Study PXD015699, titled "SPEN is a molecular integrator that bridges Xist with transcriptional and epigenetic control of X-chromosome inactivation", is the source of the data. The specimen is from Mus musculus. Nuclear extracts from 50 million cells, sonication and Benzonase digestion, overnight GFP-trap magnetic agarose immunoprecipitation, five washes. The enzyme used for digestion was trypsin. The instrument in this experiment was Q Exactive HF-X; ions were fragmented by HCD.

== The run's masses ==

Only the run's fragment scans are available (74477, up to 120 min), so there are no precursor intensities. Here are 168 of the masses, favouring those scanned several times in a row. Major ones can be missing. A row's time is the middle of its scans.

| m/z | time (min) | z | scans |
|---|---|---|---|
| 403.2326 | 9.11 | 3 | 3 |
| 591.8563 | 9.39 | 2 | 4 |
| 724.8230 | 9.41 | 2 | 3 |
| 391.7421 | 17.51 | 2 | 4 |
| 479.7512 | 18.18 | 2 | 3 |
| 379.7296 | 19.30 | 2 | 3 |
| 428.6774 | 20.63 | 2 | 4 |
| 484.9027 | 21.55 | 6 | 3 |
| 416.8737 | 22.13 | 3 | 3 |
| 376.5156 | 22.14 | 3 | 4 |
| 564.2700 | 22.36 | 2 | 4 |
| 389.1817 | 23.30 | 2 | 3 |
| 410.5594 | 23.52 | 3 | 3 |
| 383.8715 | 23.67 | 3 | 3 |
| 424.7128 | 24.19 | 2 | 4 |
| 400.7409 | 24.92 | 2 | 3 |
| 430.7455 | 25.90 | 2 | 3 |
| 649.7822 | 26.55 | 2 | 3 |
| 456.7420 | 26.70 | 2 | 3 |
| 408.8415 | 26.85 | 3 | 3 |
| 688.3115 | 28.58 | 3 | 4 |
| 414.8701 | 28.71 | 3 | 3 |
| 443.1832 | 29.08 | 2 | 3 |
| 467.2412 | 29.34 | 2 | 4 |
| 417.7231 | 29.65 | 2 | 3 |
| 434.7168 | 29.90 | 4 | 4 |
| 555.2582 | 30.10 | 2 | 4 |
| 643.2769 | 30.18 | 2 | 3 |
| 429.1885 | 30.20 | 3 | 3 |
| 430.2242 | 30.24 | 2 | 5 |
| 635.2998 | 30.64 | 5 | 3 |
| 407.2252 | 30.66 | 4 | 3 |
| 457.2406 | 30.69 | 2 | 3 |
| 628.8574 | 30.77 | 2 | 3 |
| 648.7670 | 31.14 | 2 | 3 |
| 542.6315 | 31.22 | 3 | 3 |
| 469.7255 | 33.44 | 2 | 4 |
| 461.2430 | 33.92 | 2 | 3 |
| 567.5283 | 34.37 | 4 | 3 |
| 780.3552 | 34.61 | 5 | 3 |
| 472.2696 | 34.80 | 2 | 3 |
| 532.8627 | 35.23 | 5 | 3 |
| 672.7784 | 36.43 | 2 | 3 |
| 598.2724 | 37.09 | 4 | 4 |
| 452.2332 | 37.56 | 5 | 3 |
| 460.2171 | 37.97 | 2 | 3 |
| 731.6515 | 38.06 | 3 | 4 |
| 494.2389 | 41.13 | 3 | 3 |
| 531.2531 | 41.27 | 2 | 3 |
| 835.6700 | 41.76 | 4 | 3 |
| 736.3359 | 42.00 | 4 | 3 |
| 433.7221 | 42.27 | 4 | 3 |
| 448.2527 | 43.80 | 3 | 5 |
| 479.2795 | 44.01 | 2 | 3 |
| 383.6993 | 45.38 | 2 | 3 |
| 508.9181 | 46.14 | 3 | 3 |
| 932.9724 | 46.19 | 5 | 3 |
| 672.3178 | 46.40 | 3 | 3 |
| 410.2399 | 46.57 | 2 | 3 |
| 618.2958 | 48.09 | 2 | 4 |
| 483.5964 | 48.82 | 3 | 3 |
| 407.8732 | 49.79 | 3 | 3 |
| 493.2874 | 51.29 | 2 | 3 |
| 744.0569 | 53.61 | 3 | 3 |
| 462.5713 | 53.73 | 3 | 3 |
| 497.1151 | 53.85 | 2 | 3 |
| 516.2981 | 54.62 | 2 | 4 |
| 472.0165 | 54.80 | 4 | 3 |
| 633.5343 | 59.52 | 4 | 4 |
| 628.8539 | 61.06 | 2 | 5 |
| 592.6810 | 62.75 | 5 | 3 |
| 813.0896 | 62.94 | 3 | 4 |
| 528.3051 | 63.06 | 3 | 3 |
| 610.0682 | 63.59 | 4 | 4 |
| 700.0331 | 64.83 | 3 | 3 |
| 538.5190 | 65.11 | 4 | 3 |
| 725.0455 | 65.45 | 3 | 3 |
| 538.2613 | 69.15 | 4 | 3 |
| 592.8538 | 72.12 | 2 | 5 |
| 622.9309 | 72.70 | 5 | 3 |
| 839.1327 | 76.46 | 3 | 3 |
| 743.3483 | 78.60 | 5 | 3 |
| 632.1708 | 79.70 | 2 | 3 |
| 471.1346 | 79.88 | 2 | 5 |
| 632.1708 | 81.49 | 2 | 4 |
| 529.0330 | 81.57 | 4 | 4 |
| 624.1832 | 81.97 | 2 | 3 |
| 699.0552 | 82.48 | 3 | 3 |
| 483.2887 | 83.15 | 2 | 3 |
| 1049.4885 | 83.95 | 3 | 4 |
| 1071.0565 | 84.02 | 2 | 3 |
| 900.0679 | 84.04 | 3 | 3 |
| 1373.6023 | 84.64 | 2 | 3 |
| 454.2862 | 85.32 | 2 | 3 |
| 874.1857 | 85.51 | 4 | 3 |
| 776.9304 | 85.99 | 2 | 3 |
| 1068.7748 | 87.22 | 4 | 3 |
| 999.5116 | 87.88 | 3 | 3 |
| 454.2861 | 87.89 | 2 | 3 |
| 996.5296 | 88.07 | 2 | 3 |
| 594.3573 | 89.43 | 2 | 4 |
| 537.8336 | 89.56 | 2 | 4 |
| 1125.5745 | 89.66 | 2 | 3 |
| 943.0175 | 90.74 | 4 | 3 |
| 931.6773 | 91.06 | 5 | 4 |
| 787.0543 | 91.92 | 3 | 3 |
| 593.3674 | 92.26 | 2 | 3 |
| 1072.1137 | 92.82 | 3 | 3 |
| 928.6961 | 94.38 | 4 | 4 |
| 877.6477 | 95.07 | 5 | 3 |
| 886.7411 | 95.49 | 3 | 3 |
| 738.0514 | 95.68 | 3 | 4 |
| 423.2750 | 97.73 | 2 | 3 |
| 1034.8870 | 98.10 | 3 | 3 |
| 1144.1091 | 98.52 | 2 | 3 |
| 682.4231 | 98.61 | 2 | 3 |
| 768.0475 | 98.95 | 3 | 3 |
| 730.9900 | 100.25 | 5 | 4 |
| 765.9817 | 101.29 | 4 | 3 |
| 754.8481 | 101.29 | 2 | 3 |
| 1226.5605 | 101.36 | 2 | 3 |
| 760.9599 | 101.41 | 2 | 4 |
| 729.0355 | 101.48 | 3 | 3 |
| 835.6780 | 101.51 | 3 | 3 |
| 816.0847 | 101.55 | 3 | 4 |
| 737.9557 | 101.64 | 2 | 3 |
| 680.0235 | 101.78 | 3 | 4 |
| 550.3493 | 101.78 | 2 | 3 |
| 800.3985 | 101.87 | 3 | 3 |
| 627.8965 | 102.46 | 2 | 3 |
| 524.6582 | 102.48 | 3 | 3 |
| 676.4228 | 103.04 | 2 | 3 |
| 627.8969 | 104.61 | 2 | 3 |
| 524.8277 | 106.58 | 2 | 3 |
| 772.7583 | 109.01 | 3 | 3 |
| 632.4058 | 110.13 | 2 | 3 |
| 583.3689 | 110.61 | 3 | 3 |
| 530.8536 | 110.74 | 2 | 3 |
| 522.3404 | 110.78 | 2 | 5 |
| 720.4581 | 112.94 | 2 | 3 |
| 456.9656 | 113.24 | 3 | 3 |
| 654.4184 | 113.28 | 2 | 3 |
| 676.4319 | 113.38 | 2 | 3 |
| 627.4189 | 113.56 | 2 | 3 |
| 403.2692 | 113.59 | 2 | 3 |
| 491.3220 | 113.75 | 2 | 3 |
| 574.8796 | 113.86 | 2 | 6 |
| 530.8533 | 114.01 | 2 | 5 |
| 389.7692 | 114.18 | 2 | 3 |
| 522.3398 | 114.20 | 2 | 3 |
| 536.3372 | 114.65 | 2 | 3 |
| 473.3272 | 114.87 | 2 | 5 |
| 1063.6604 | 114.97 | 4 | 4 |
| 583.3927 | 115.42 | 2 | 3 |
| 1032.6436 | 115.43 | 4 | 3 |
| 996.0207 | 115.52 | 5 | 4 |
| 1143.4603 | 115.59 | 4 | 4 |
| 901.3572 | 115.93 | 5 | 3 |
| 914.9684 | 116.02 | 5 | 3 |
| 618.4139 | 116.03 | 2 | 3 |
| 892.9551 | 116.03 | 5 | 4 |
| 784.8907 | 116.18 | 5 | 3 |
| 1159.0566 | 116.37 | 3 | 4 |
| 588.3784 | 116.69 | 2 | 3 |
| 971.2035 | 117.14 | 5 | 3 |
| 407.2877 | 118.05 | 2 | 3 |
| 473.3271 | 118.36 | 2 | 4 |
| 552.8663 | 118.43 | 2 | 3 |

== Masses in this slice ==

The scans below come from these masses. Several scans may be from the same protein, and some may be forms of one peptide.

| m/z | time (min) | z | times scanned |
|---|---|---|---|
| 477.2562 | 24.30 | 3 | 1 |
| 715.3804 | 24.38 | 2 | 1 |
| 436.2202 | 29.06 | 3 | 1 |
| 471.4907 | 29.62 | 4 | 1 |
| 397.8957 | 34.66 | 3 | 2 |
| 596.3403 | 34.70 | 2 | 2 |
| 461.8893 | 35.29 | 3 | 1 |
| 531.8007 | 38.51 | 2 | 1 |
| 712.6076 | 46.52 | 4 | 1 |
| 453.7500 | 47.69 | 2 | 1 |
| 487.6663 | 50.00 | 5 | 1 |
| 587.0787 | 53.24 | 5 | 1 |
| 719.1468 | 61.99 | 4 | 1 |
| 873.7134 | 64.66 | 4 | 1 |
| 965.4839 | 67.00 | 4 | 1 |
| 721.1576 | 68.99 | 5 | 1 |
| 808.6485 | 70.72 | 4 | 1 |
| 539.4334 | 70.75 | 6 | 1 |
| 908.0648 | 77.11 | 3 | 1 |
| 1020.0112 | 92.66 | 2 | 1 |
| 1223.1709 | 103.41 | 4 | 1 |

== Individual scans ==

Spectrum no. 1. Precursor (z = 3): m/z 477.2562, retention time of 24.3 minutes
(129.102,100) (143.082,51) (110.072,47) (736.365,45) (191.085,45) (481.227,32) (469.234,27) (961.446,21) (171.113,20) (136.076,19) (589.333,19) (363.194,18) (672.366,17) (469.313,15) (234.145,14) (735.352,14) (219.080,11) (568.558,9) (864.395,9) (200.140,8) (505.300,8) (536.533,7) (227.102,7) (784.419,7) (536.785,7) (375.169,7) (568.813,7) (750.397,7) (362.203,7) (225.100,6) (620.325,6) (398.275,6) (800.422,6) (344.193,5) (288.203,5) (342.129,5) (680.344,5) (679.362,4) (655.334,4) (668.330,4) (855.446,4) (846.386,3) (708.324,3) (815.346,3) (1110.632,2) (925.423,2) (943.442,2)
Ion assignments: 129.102 = y1-H2O, 200.140 = b2, 469.313 = b5, 481.227 = y8^2, 505.300 = y4, 620.325 = y5, 735.352 = y6, 846.386 = y7-H2O, 864.395 = y7, 943.442 = y8-H2O, 961.446 = y8
Top candidate: AKGLVPEDDTKEK
Confidence: confident
From: Splicing factor 3A subunit 1 (Sf3a1, Q8K4Z5)

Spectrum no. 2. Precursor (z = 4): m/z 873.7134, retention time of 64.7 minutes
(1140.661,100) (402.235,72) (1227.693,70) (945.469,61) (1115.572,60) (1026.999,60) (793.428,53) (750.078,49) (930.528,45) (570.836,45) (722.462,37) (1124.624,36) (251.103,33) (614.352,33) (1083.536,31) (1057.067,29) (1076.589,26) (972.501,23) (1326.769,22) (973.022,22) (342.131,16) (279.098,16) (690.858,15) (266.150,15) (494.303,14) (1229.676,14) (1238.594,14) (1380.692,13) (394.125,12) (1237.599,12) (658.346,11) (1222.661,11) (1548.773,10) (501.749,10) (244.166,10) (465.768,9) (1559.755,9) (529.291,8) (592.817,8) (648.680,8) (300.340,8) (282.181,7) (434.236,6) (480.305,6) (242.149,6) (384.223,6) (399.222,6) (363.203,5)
Ion assignments: 251.103 = a2, 266.150 = internal-PPA, 279.098 = b2, 282.181 = internal-IPA, 342.131 = internal-PDE, 363.203 = internal-PPAP, 384.223 = y4-H2O, 394.125 = b3, 399.222 = internal-SPIT, 402.235 = y4, 465.768 = y9^2, 501.749 = b9^2, 570.836 = y11^2, 614.352 = y12^2, 648.680 = y18^3, 690.858 = b13^2, 930.528 = y9, 945.469 = b18^2, 1026.999 = b19^2, 1083.536 = b20^2, 1115.572 = b10, 1140.661 = y11, 1227.693 = y12, 1326.769 = y13
Top candidate: DYDPKASKPLPPAPAPDEYLVSPITGEKIPASK
Confidence: probable
From: Splicing factor 3A subunit 1 (Sf3a1, Q8K4Z5)

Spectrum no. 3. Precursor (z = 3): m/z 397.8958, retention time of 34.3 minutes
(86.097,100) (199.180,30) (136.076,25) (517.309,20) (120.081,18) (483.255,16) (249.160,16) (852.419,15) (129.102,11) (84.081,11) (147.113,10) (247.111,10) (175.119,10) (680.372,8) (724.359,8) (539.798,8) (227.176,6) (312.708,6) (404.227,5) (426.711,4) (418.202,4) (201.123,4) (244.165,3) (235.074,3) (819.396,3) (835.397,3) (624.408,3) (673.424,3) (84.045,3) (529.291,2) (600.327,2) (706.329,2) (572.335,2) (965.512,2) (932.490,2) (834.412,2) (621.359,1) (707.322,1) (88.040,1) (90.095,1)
Ion assignments: 84.045 = immonium E-H2O, 84.081 = immonium K-NH3, 86.097 = immonium L/I, 129.102 = y1-H2O, 136.076 = immonium Y, 147.113 = y1, 199.180 = a2, 227.176 = b2, 418.202 = y6-NH3^2, 426.711 = y6^2, 483.255 = y7^2, 539.798 = y8^2, 724.359 = y5, 834.412 = y6-H2O, 835.397 = y6-NH3, 852.419 = y6, 965.512 = y7
Top candidate: ILIQERYEK
Confidence: confident
From: Splicing factor 3A subunit 1 (Sf3a1, Q8K4Z5)

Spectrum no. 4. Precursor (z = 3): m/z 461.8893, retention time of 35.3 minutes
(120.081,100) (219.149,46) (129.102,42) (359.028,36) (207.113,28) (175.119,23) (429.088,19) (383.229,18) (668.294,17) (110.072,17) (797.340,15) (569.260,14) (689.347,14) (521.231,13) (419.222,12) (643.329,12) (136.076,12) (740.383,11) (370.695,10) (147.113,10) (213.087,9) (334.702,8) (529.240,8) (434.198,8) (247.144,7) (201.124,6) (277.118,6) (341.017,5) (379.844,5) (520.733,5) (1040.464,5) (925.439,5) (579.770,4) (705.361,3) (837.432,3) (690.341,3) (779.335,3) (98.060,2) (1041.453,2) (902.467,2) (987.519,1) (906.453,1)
Ion assignments: 120.081 = immonium F, 175.119 = y1, 213.087 = internal-PD, 219.149 = a2, 247.144 = b2, 277.118 = internal-EF, 379.844 = y10^3, 434.198 = y4, 520.733 = y9^2, 521.231 = y5, 569.260 = y10^2, 668.294 = y6, 779.335 = y7-H2O, 797.340 = y7, 925.439 = y8, 1040.464 = y9
Top candidate: FVPDKEFSGSDR
Confidence: confident
From: SNW domain-containing protein 1 (Snw1, Q9CSN1)

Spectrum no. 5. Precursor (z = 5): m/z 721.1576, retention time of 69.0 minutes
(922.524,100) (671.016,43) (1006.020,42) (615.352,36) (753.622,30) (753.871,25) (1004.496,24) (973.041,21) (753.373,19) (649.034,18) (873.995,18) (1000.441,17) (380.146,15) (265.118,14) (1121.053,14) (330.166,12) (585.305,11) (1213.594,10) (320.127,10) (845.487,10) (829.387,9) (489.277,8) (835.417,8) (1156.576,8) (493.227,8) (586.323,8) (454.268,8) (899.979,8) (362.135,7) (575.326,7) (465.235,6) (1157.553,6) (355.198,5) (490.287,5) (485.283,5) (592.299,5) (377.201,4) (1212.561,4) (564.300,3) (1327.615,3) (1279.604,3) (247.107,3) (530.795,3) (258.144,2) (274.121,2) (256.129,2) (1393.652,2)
Ion assignments: 247.107 = b2-H2O, 258.144 = y2-H2O, 265.118 = b2, 330.166 = internal-TDL, 355.198 = internal-PKE, 362.135 = b3-H2O, 377.201 = y3, 380.146 = b3, 454.268 = internal-VPKE, 465.235 = b8-NH3^2, 490.287 = y4, 493.227 = b4, 530.795 = y9^2, 564.300 = a5, 585.305 = internal-PKEVM, 586.323 = y10-H2O^2, 592.299 = b5, 671.016 = y17^3, 899.979 = y15^2, 1006.020 = y17^2, 1121.053 = y19^2, 1156.576 = y20^2, 1213.594 = y21^2, 1327.615 = b23-NH3^2
Top candidate: YTDLVPKEVMNADDPDLQRPDEEAIKEITEK
Confidence: probable
From: SNW domain-containing protein 1 (Snw1, Q9CSN1)

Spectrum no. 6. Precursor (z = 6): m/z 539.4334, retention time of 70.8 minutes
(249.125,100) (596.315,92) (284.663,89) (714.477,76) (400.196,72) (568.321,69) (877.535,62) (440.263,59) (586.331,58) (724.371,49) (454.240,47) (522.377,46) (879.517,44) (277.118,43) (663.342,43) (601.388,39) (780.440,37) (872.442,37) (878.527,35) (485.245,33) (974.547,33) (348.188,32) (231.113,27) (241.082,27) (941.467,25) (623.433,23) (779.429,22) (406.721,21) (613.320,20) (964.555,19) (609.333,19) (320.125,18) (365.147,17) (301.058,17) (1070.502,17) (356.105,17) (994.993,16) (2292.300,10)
Ion assignments: 249.125 = b5^2, 348.188 = y4, 400.196 = b4, 406.721 = y8^2, 485.245 = y5, 568.321 = a6, 596.315 = b6, 663.342 = y18^3, 724.371 = b7, 872.442 = y16^2, 941.467 = y9, 1070.502 = y10
Top candidate: GREGPVQFEEDPFGLDKFLEEAKQHGGSK
Confidence: probable
From: SNW domain-containing protein 1 (Snw1, Q9CSN1)

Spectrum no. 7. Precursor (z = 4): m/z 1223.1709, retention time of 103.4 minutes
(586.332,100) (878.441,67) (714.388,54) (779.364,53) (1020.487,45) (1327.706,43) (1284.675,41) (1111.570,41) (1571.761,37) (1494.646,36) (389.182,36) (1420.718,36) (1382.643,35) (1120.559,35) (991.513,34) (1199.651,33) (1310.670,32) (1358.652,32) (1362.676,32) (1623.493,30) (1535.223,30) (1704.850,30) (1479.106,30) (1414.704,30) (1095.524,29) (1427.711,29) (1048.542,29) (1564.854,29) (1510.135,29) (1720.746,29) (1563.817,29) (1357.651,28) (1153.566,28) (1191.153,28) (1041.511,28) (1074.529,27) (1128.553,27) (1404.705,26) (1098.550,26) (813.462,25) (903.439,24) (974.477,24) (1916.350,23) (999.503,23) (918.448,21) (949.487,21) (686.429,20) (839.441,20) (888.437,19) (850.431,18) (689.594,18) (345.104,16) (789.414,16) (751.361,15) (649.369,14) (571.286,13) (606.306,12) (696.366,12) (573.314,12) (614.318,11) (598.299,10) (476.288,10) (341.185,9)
Ion assignments: no ion series assigned
Top candidate: unknown

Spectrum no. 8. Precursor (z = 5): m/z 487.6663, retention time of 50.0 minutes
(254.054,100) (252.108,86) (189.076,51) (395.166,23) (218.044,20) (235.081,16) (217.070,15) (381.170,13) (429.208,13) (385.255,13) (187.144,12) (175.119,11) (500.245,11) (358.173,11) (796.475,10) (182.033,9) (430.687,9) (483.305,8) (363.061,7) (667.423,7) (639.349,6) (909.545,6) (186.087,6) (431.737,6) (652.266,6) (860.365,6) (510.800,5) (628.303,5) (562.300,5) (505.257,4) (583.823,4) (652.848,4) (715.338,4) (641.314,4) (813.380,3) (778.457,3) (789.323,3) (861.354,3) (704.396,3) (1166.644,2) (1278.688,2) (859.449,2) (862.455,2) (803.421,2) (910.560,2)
Ion assignments: 358.173 = b3, 429.208 = b4, 483.305 = y4, 500.245 = b5, 510.800 = y9-NH3^2, 583.823 = y10^2, 628.303 = b6, 639.349 = y11-NH3^2, 667.423 = y6, 704.396 = y12^2, 778.457 = y7-H2O, 796.475 = y7, 813.380 = b8, 909.545 = y8, 1166.644 = y10
Top candidate: TQQAAQANITLQEQIEAIHKAK
Confidence: confident
From: Splicing factor 3A subunit 1 (Sf3a1, Q8K4Z5)

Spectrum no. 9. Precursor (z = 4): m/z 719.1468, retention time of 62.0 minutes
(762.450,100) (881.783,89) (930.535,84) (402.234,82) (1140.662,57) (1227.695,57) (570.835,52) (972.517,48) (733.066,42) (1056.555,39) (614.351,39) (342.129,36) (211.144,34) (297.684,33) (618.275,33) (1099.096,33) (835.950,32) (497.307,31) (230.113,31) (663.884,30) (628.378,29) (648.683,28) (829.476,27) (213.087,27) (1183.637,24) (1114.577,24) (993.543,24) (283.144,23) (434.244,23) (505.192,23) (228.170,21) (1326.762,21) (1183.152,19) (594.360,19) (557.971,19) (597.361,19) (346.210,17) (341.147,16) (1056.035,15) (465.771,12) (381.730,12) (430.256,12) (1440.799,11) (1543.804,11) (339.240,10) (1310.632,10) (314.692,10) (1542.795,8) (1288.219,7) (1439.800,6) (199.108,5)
Compared with scan 2, the neutral mass is about 618.27 Da lighter. Recurring here: scan 2's y4, y11, y11^2, y12, y12^2, y13 and y18^3. Shifted by that mass, divided by the ion's charge: that scan's b10 to 497.307 (b5 here), b13^2 to 381.730 (b8^2 here).
Ion assignments: 211.144 = internal-PL, 213.087 = internal-PD, 297.684 = b6^2, 339.240 = internal-KPL, 342.129 = internal-PDE, 346.210 = b7^2, 381.730 = b8^2, 402.234 = y4, 430.256 = b9^2, 465.771 = b10^2, 497.307 = b5, 505.192 = internal-PDEY, 570.835 = y11^2, 594.360 = b6, 614.351 = y12^2, 618.275 = internal-PDEYL, 648.683 = y18^3, 663.884 = y13^2, 762.450 = b8, 829.476 = y8, 930.535 = b10, 972.517 = b19^2, 1056.555 = y20^2, 1140.662 = y11, 1227.695 = y12, 1326.762 = y13
Top candidate: ASKPLPPAPAPDEYLVSPITGEKIPASK
Confidence: probable
From: Splicing factor 3A subunit 1 (Sf3a1, Q8K4Z5)

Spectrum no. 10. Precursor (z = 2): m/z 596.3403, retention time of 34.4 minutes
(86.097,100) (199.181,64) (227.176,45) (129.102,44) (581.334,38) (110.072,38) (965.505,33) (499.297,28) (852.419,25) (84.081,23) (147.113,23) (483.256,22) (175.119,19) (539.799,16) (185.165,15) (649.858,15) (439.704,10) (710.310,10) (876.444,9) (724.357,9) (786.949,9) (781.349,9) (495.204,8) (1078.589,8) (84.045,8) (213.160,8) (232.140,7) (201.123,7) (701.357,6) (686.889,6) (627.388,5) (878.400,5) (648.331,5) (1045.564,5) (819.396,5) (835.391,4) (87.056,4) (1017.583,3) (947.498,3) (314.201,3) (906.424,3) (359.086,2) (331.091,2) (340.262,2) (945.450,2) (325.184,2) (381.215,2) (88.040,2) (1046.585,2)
Same neutral mass as scan 3, in a different charge state and at about the same time. The peaks in common include that scan's b2, y1, y5, y6, y7, y7^2 and y8^2.
Ion assignments: 84.045 = immonium E-H2O, 84.081 = immonium K-NH3, 86.097 = immonium L/I, 129.102 = y1-H2O, 147.113 = y1, 199.181 = a2, 227.176 = b2, 340.262 = b3, 483.256 = y7^2, 539.799 = y8^2, 724.357 = y5, 835.391 = y6-NH3, 852.419 = y6, 947.498 = y7-H2O, 965.505 = y7, 1045.564 = b8, 1078.589 = y8
Top candidate: ILIQERYEK
Confidence: confident
From: Splicing factor 3A subunit 1 (Sf3a1, Q8K4Z5)

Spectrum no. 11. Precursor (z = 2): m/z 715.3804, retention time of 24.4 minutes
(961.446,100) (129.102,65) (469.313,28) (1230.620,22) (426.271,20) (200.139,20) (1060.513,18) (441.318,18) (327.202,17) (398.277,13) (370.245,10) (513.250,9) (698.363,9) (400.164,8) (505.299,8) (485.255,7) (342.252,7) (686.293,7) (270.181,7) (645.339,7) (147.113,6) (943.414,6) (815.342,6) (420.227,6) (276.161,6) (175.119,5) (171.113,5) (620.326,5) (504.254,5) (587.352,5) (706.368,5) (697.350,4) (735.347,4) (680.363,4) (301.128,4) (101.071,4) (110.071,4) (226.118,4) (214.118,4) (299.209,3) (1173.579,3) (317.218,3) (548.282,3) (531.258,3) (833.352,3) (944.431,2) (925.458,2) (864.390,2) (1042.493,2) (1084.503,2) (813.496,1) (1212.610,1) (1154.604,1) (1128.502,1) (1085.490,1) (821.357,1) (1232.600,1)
Same neutral mass as scan 1, at another charge and at about the same time. The peaks in common include scan 1's b2, b5, y4, y5, y6, y7 and y8.
Ion assignments: 129.102 = y1-H2O, 147.113 = y1, 171.113 = internal-GL, 200.139 = b2, 270.181 = internal-GLV, 299.209 = internal-KGL, 342.252 = a4, 370.245 = b4, 398.277 = internal-KGLV, 441.318 = a5, 469.313 = b5, 505.299 = y4, 620.326 = y5, 706.368 = p-H2O^2, 735.347 = y6, 864.390 = y7, 925.458 = b9, 961.446 = y8, 1042.493 = y9-H2O, 1060.513 = y9, 1154.604 = b11, 1212.610 = y11-H2O, 1230.620 = y11
Top candidate: AKGLVPEDDTKEK
Confidence: confident
From: Splicing factor 3A subunit 1 (Sf3a1, Q8K4Z5)

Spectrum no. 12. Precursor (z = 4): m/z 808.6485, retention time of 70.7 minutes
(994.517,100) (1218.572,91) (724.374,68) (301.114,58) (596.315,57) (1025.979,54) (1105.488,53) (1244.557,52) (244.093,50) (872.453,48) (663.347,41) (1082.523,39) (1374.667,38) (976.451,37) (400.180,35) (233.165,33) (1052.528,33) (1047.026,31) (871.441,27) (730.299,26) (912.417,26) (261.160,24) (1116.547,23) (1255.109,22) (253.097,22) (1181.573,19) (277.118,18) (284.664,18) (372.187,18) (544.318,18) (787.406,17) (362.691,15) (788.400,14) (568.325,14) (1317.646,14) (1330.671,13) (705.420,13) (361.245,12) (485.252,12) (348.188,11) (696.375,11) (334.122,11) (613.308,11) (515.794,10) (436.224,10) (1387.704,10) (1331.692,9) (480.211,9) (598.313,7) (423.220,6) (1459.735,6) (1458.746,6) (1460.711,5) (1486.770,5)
The same neutral mass as scan 6, in a different charge state and at about the same time. Shared peaks include scan 6's b6, b7, y4, y5, y16^2 and y18^3.
Ion assignments: 348.188 = y4, 362.691 = b7^2, 436.224 = b8^2, 485.252 = y5, 596.315 = b6, 613.308 = y6, 663.347 = y18^3, 696.375 = a7, 724.374 = b7, 787.406 = y14^2, 871.441 = b8, 872.453 = y16^2, 994.517 = y18^2, 1116.547 = y20^2, 1244.557 = b11, 1330.671 = y12
Top candidate: GREGPVQFEEDPFGLDKFLEEAKQHGGSK
Confidence: probable
From: SNW domain-containing protein 1 (Snw1, Q9CSN1)

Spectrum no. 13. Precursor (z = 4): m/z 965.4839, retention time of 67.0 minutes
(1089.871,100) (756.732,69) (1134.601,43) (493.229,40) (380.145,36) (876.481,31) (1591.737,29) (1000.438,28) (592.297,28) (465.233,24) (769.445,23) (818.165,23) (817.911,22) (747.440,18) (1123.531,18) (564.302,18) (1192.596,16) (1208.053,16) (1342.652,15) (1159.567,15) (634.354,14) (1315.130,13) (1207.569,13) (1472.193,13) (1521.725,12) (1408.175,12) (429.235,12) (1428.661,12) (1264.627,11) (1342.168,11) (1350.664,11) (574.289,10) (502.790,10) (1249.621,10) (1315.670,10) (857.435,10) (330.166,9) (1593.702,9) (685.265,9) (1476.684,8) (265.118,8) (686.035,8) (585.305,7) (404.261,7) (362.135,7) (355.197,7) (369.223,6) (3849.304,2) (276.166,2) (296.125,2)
Compared with scan 5, the neutral mass is about 257.15 Da heavier. The peaks in common include scan 5's b2, b3, b4 and b5. Moved by the same mass, divided by the ion's charge: scan 5's y3 to 634.354 (y5 here), y4 to 747.440 (y6 here), y17^2 to 1134.601 (y19^2 here), y17^3 to 756.732 (y19^3 here), y19^2 to 1249.621 (y21^2 here).
Ion assignments: 265.118 = b2, 276.166 = y2, 330.166 = internal-TDL, 355.197 = internal-PKE, 362.135 = b3-H2O, 380.145 = b3, 404.261 = y3, 429.235 = internal-TDLV, 465.233 = b8-NH3^2, 493.229 = b4, 502.790 = y8^2, 564.302 = a5, 574.289 = b5-H2O, 585.305 = internal-PKEVM, 592.297 = b5, 634.354 = y5, 686.035 = y17^3, 747.440 = y6, 756.732 = y19^3, 876.481 = y7, 1089.871 = y28^3, 1134.601 = y19^2, 1159.567 = b10-NH3, 1249.621 = y21^2, 1342.168 = y23^2, 1476.684 = b13, 1521.725 = y26^2, 1591.737 = b14
Top candidate: YTDLVPKEVMNADDPDLQRPDEEAIKEITEKTR
Confidence: confident
From: SNW domain-containing protein 1 (Snw1, Q9CSN1)

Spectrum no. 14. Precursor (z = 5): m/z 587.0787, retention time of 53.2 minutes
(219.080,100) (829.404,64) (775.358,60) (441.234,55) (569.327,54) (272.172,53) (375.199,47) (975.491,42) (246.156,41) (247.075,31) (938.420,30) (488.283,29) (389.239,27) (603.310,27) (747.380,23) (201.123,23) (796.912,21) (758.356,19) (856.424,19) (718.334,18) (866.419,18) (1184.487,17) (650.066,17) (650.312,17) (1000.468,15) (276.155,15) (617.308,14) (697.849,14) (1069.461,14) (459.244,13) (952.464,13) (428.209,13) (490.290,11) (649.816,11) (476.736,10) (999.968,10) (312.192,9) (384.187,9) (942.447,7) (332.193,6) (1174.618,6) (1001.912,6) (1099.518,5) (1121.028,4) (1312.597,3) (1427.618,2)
Ion assignments: 201.123 = internal-SI, 219.080 = a2, 246.156 = y2, 247.075 = b2, 375.199 = y3, 488.283 = y4, 603.310 = y5, 718.334 = y6, 775.358 = y7, 829.404 = y21^3, 938.420 = y8, 1069.461 = y9, 1184.487 = y10, 1427.618 = y12
Top candidate: DMAQSIYRPSKNLDKDMYGDDLEAR
Confidence: confident
From: SNW domain-containing protein 1 (Snw1, Q9CSN1)

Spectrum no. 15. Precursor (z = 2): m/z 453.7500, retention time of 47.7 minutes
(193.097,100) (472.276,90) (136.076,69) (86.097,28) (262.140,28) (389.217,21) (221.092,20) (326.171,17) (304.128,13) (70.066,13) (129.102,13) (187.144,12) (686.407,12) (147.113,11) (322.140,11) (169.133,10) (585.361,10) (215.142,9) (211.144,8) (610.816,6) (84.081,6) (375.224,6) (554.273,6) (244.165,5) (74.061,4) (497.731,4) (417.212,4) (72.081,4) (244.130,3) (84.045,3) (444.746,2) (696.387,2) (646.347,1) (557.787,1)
Ion assignments: 70.066 = immonium P, 74.061 = immonium T, 84.081 = immonium K-NH3, 86.097 = immonium L/I, 129.102 = y1-H2O, 136.076 = immonium Y, 147.113 = y1, 193.097 = a2, 211.144 = internal-IP, 221.092 = b2, 244.130 = y2-H2O, 262.140 = y2, 304.128 = b3-H2O, 322.140 = b3, 326.171 = internal-PID, 375.224 = y3, 417.212 = b4-H2O, 444.746 = p-H2O^2, 472.276 = y4, 585.361 = y5, 686.407 = y6
Top candidate: GYTIPIDK
Confidence: possible
Lower-ranked matches: GYTIPLDK, possible
I/L variants: identical fragment masses.
From: SNW domain-containing protein 1 (Snw1, Q9CSN1)

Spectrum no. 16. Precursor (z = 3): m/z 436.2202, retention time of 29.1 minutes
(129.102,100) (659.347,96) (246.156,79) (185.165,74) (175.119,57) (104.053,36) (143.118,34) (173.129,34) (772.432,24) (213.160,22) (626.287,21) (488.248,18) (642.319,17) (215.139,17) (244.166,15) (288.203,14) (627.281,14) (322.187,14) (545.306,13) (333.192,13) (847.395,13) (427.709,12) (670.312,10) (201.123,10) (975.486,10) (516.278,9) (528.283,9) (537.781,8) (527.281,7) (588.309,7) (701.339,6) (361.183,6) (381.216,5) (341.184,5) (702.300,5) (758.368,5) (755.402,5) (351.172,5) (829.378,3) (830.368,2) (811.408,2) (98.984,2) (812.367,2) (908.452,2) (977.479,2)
Ion assignments: 104.053 = immonium M, 129.102 = y1-H2O, 333.192 = y2, 488.248 = y7^2, 537.781 = y8^2, 588.309 = y9^2, 829.378 = y6-H2O, 830.368 = y6-NH3, 847.395 = y6, 975.486 = y7
Top candidate: MTVKEQQEWK
Confidence: probable
From: SNW domain-containing protein 1 (Snw1, Q9CSN1)

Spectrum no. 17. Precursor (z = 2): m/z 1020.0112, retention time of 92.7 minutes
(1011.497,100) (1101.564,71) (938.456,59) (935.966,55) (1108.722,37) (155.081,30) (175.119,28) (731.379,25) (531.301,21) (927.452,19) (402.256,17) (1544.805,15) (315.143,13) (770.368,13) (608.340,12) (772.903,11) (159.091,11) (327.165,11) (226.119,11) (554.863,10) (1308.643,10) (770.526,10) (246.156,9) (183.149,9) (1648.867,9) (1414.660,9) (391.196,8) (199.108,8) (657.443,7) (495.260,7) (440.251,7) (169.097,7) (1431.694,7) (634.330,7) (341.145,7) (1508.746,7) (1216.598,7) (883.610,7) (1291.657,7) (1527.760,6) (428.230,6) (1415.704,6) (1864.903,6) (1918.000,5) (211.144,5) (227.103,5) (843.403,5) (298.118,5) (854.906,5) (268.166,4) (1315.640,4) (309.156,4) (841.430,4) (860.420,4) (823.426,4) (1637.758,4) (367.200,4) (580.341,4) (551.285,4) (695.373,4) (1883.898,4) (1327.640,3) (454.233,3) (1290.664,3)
Ion assignments: 169.097 = b2, 175.119 = y1, 199.108 = internal-PT, 246.156 = y2, 309.156 = internal-PTQ-H2O, 327.165 = internal-PTQ, 367.200 = b4, 402.256 = y3, 440.251 = internal-PTQL, 495.260 = b5, 531.301 = y4, 551.285 = y9^2, 580.341 = a6, 608.340 = b6, 695.373 = b7, 731.379 = y6, 823.426 = b8, 843.403 = y7-NH3, 860.420 = y7, 927.452 = y16-NH3^2, 935.966 = y16^2, 938.456 = b9, 1011.497 = p-NH3^2, 1101.564 = y9, 1216.598 = y10, 1308.643 = b12, 1414.660 = y12-NH3, 1431.694 = y12, 1637.758 = b15, 1864.903 = b17
Top candidate: PAPTQLSQDQLEAEERAR
Confidence: confident
From: SNW domain-containing protein 1 (Snw1, Q9CSN1)

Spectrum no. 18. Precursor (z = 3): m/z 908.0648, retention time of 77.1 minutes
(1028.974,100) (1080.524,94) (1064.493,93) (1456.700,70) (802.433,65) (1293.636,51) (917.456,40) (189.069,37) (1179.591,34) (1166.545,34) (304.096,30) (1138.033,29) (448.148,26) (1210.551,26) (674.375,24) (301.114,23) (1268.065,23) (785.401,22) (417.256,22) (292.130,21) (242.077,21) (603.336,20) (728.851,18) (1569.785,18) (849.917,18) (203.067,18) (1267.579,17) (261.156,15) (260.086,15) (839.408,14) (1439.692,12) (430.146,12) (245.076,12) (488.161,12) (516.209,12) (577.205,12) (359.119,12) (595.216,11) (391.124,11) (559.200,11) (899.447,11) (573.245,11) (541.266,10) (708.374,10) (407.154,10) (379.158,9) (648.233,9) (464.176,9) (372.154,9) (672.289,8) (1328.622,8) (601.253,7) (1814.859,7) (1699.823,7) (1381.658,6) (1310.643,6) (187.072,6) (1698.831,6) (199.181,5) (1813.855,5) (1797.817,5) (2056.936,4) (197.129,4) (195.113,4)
Ion assignments: 187.072 = internal-GE, 189.069 = b2, 203.067 = internal-DS, 242.077 = internal-DSG-H2O, 245.076 = internal-ED, 260.086 = internal-DSG, 261.156 = y3, 292.130 = internal-SGF, 304.096 = b3, 359.119 = internal-GGED, 391.124 = b4, 407.154 = internal-YDQ, 417.256 = y4, 448.148 = b5, 577.205 = b6-H2O, 595.216 = b6, 603.336 = y5, 674.375 = y6, 728.851 = y12^2, 785.401 = y13^2, 802.433 = y7, 849.917 = y14^2, 899.447 = y8-H2O, 917.456 = y8, 1028.974 = y18^2, 1064.493 = y19^2, 1080.524 = y9, 1138.033 = y20^2, 1166.545 = y21^2, 1179.591 = y10, 1267.579 = y23^2, 1293.636 = y11, 1456.700 = y12, 1569.785 = y13, 1698.831 = y14, 1699.823 = y14 isotope, 1813.855 = y15, 1814.859 = y15 isotope, 2056.936 = y18
Top candidate: GMDSGFAGGEDEIYNVYDQAWRGGK
Confidence: confident
From: SNW domain-containing protein 1 (Snw1, Q9CSN1)

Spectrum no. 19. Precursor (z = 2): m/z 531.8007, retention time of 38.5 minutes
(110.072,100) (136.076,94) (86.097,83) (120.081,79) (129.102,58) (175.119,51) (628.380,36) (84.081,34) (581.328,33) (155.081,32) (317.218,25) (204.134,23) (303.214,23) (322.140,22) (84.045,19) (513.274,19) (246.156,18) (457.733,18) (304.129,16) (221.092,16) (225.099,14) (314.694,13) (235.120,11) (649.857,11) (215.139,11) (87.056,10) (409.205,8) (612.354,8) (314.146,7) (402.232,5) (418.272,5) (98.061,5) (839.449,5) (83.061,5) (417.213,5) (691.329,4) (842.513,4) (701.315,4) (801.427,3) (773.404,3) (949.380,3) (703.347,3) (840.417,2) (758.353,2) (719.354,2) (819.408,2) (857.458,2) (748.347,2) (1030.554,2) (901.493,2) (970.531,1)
Ion assignments: 84.081 = immonium K-NH3, 86.097 = immonium L/I, 136.076 = immonium Y, 175.119 = y1, 221.092 = b2, 303.214 = y2, 304.129 = b3-H2O, 314.694 = y5^2, 322.140 = b3, 417.213 = b4-H2O, 628.380 = y5, 842.513 = y7
Top candidate: GYTIPIDKR
Confidence: possible
Lower-ranked matches: GYTIPLDKR, possible
I/L variants: identical fragment masses.
From: SNW domain-containing protein 1 (Snw1, Q9CSN1)

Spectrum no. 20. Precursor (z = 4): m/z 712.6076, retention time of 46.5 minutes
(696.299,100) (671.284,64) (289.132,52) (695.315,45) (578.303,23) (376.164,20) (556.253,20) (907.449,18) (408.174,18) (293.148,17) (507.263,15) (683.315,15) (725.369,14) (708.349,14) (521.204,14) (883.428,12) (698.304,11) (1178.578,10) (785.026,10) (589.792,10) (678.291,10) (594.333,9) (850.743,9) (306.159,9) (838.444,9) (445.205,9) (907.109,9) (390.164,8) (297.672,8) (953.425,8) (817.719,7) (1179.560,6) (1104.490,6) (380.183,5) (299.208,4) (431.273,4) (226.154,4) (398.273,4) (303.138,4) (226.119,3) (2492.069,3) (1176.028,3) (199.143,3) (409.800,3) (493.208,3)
Ion assignments: no ion series assigned
Top candidate: unidentified

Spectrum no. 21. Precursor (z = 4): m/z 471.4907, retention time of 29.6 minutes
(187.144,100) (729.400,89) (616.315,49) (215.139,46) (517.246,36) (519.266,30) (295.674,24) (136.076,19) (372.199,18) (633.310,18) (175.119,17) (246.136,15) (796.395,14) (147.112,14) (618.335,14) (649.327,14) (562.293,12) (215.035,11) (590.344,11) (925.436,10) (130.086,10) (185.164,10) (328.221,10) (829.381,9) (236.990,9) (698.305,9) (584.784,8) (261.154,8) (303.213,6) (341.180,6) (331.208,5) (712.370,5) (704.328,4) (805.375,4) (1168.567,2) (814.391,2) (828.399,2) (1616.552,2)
Ion assignments: 130.086 = y1-NH3, 147.112 = y1, 303.213 = y2, 341.180 = internal-PDK, 372.199 = b3, 519.266 = b4, 562.293 = y5, 584.784 = y10^2, 590.344 = a5, 618.335 = b5, 633.310 = y11^2, 649.327 = y6, 704.328 = internal-PDKEFS, 796.395 = y7, 925.436 = y8, 1168.567 = y10
Top candidate: TNRFVPDKEFSGSDRK
Confidence: confident
From: SNW domain-containing protein 1 (Snw1, Q9CSN1)

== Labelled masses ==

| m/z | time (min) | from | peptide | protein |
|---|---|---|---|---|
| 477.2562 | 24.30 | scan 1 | AKGLVPEDDTKEK | Sf3a1 |
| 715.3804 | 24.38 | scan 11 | AKGLVPEDDTKEK | Sf3a1 |
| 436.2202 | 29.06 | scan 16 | MTVKEQQEWK | Snw1 |
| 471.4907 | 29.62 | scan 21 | TNRFVPDKEFSGSDRK | Snw1 |
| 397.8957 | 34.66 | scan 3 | ILIQERYEK | Sf3a1 |
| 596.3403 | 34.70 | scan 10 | ILIQERYEK | Sf3a1 |
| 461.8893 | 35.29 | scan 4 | FVPDKEFSGSDR | Snw1 |
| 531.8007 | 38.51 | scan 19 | GYTIPIDKR (I or L uncertain) | Snw1 |
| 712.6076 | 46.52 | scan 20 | unknown | - |
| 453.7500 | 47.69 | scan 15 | GYTIPIDK (I or L uncertain) | Snw1 |
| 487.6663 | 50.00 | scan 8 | TQQAAQANITLQEQIEAIHKAK | Sf3a1 |
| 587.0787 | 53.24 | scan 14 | DMAQSIYRPSKNLDKDMYGDDLEAR | Snw1 |
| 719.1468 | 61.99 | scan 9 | ASKPLPPAPAPDEYLVSPITGEKIPASK | Sf3a1 |
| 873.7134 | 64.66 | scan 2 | DYDPKASKPLPPAPAPDEYLVSPITGEKIPASK | Sf3a1 |
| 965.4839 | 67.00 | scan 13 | YTDLVPKEVMNADDPDLQRPDEEAIKEITEKTR | Snw1 |
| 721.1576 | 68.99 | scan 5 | YTDLVPKEVMNADDPDLQRPDEEAIKEITEK | Snw1 |
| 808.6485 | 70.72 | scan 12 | GREGPVQFEEDPFGLDKFLEEAKQHGGSK | Snw1 |
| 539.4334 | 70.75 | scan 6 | GREGPVQFEEDPFGLDKFLEEAKQHGGSK | Snw1 |
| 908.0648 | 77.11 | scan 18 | GMDSGFAGGEDEIYNVYDQAWRGGK | Snw1 |
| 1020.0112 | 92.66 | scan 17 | PAPTQLSQDQLEAEERAR | Snw1 |
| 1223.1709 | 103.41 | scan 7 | unknown | - |

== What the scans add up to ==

- Scans 1, 2, 3, 8, 9, 10 and 11: 5 peptides of Splicing factor 3A subunit 1 (Sf3a1, Q8K4Z5). These scans cover residues 308-316, 390-422 and 510-542 of its 791 residues.
- Scans 4, 5, 6, 12, 13, 14, 15, 16, 17, 18, 19 and 21: 11 peptides of SNW domain-containing protein 1 (Snw1, Q9CSN1). These scans cover residues 8-25, 116-148, 237-246, 259-267, 417-466, 469-484 and 487-515 of its 536 residues.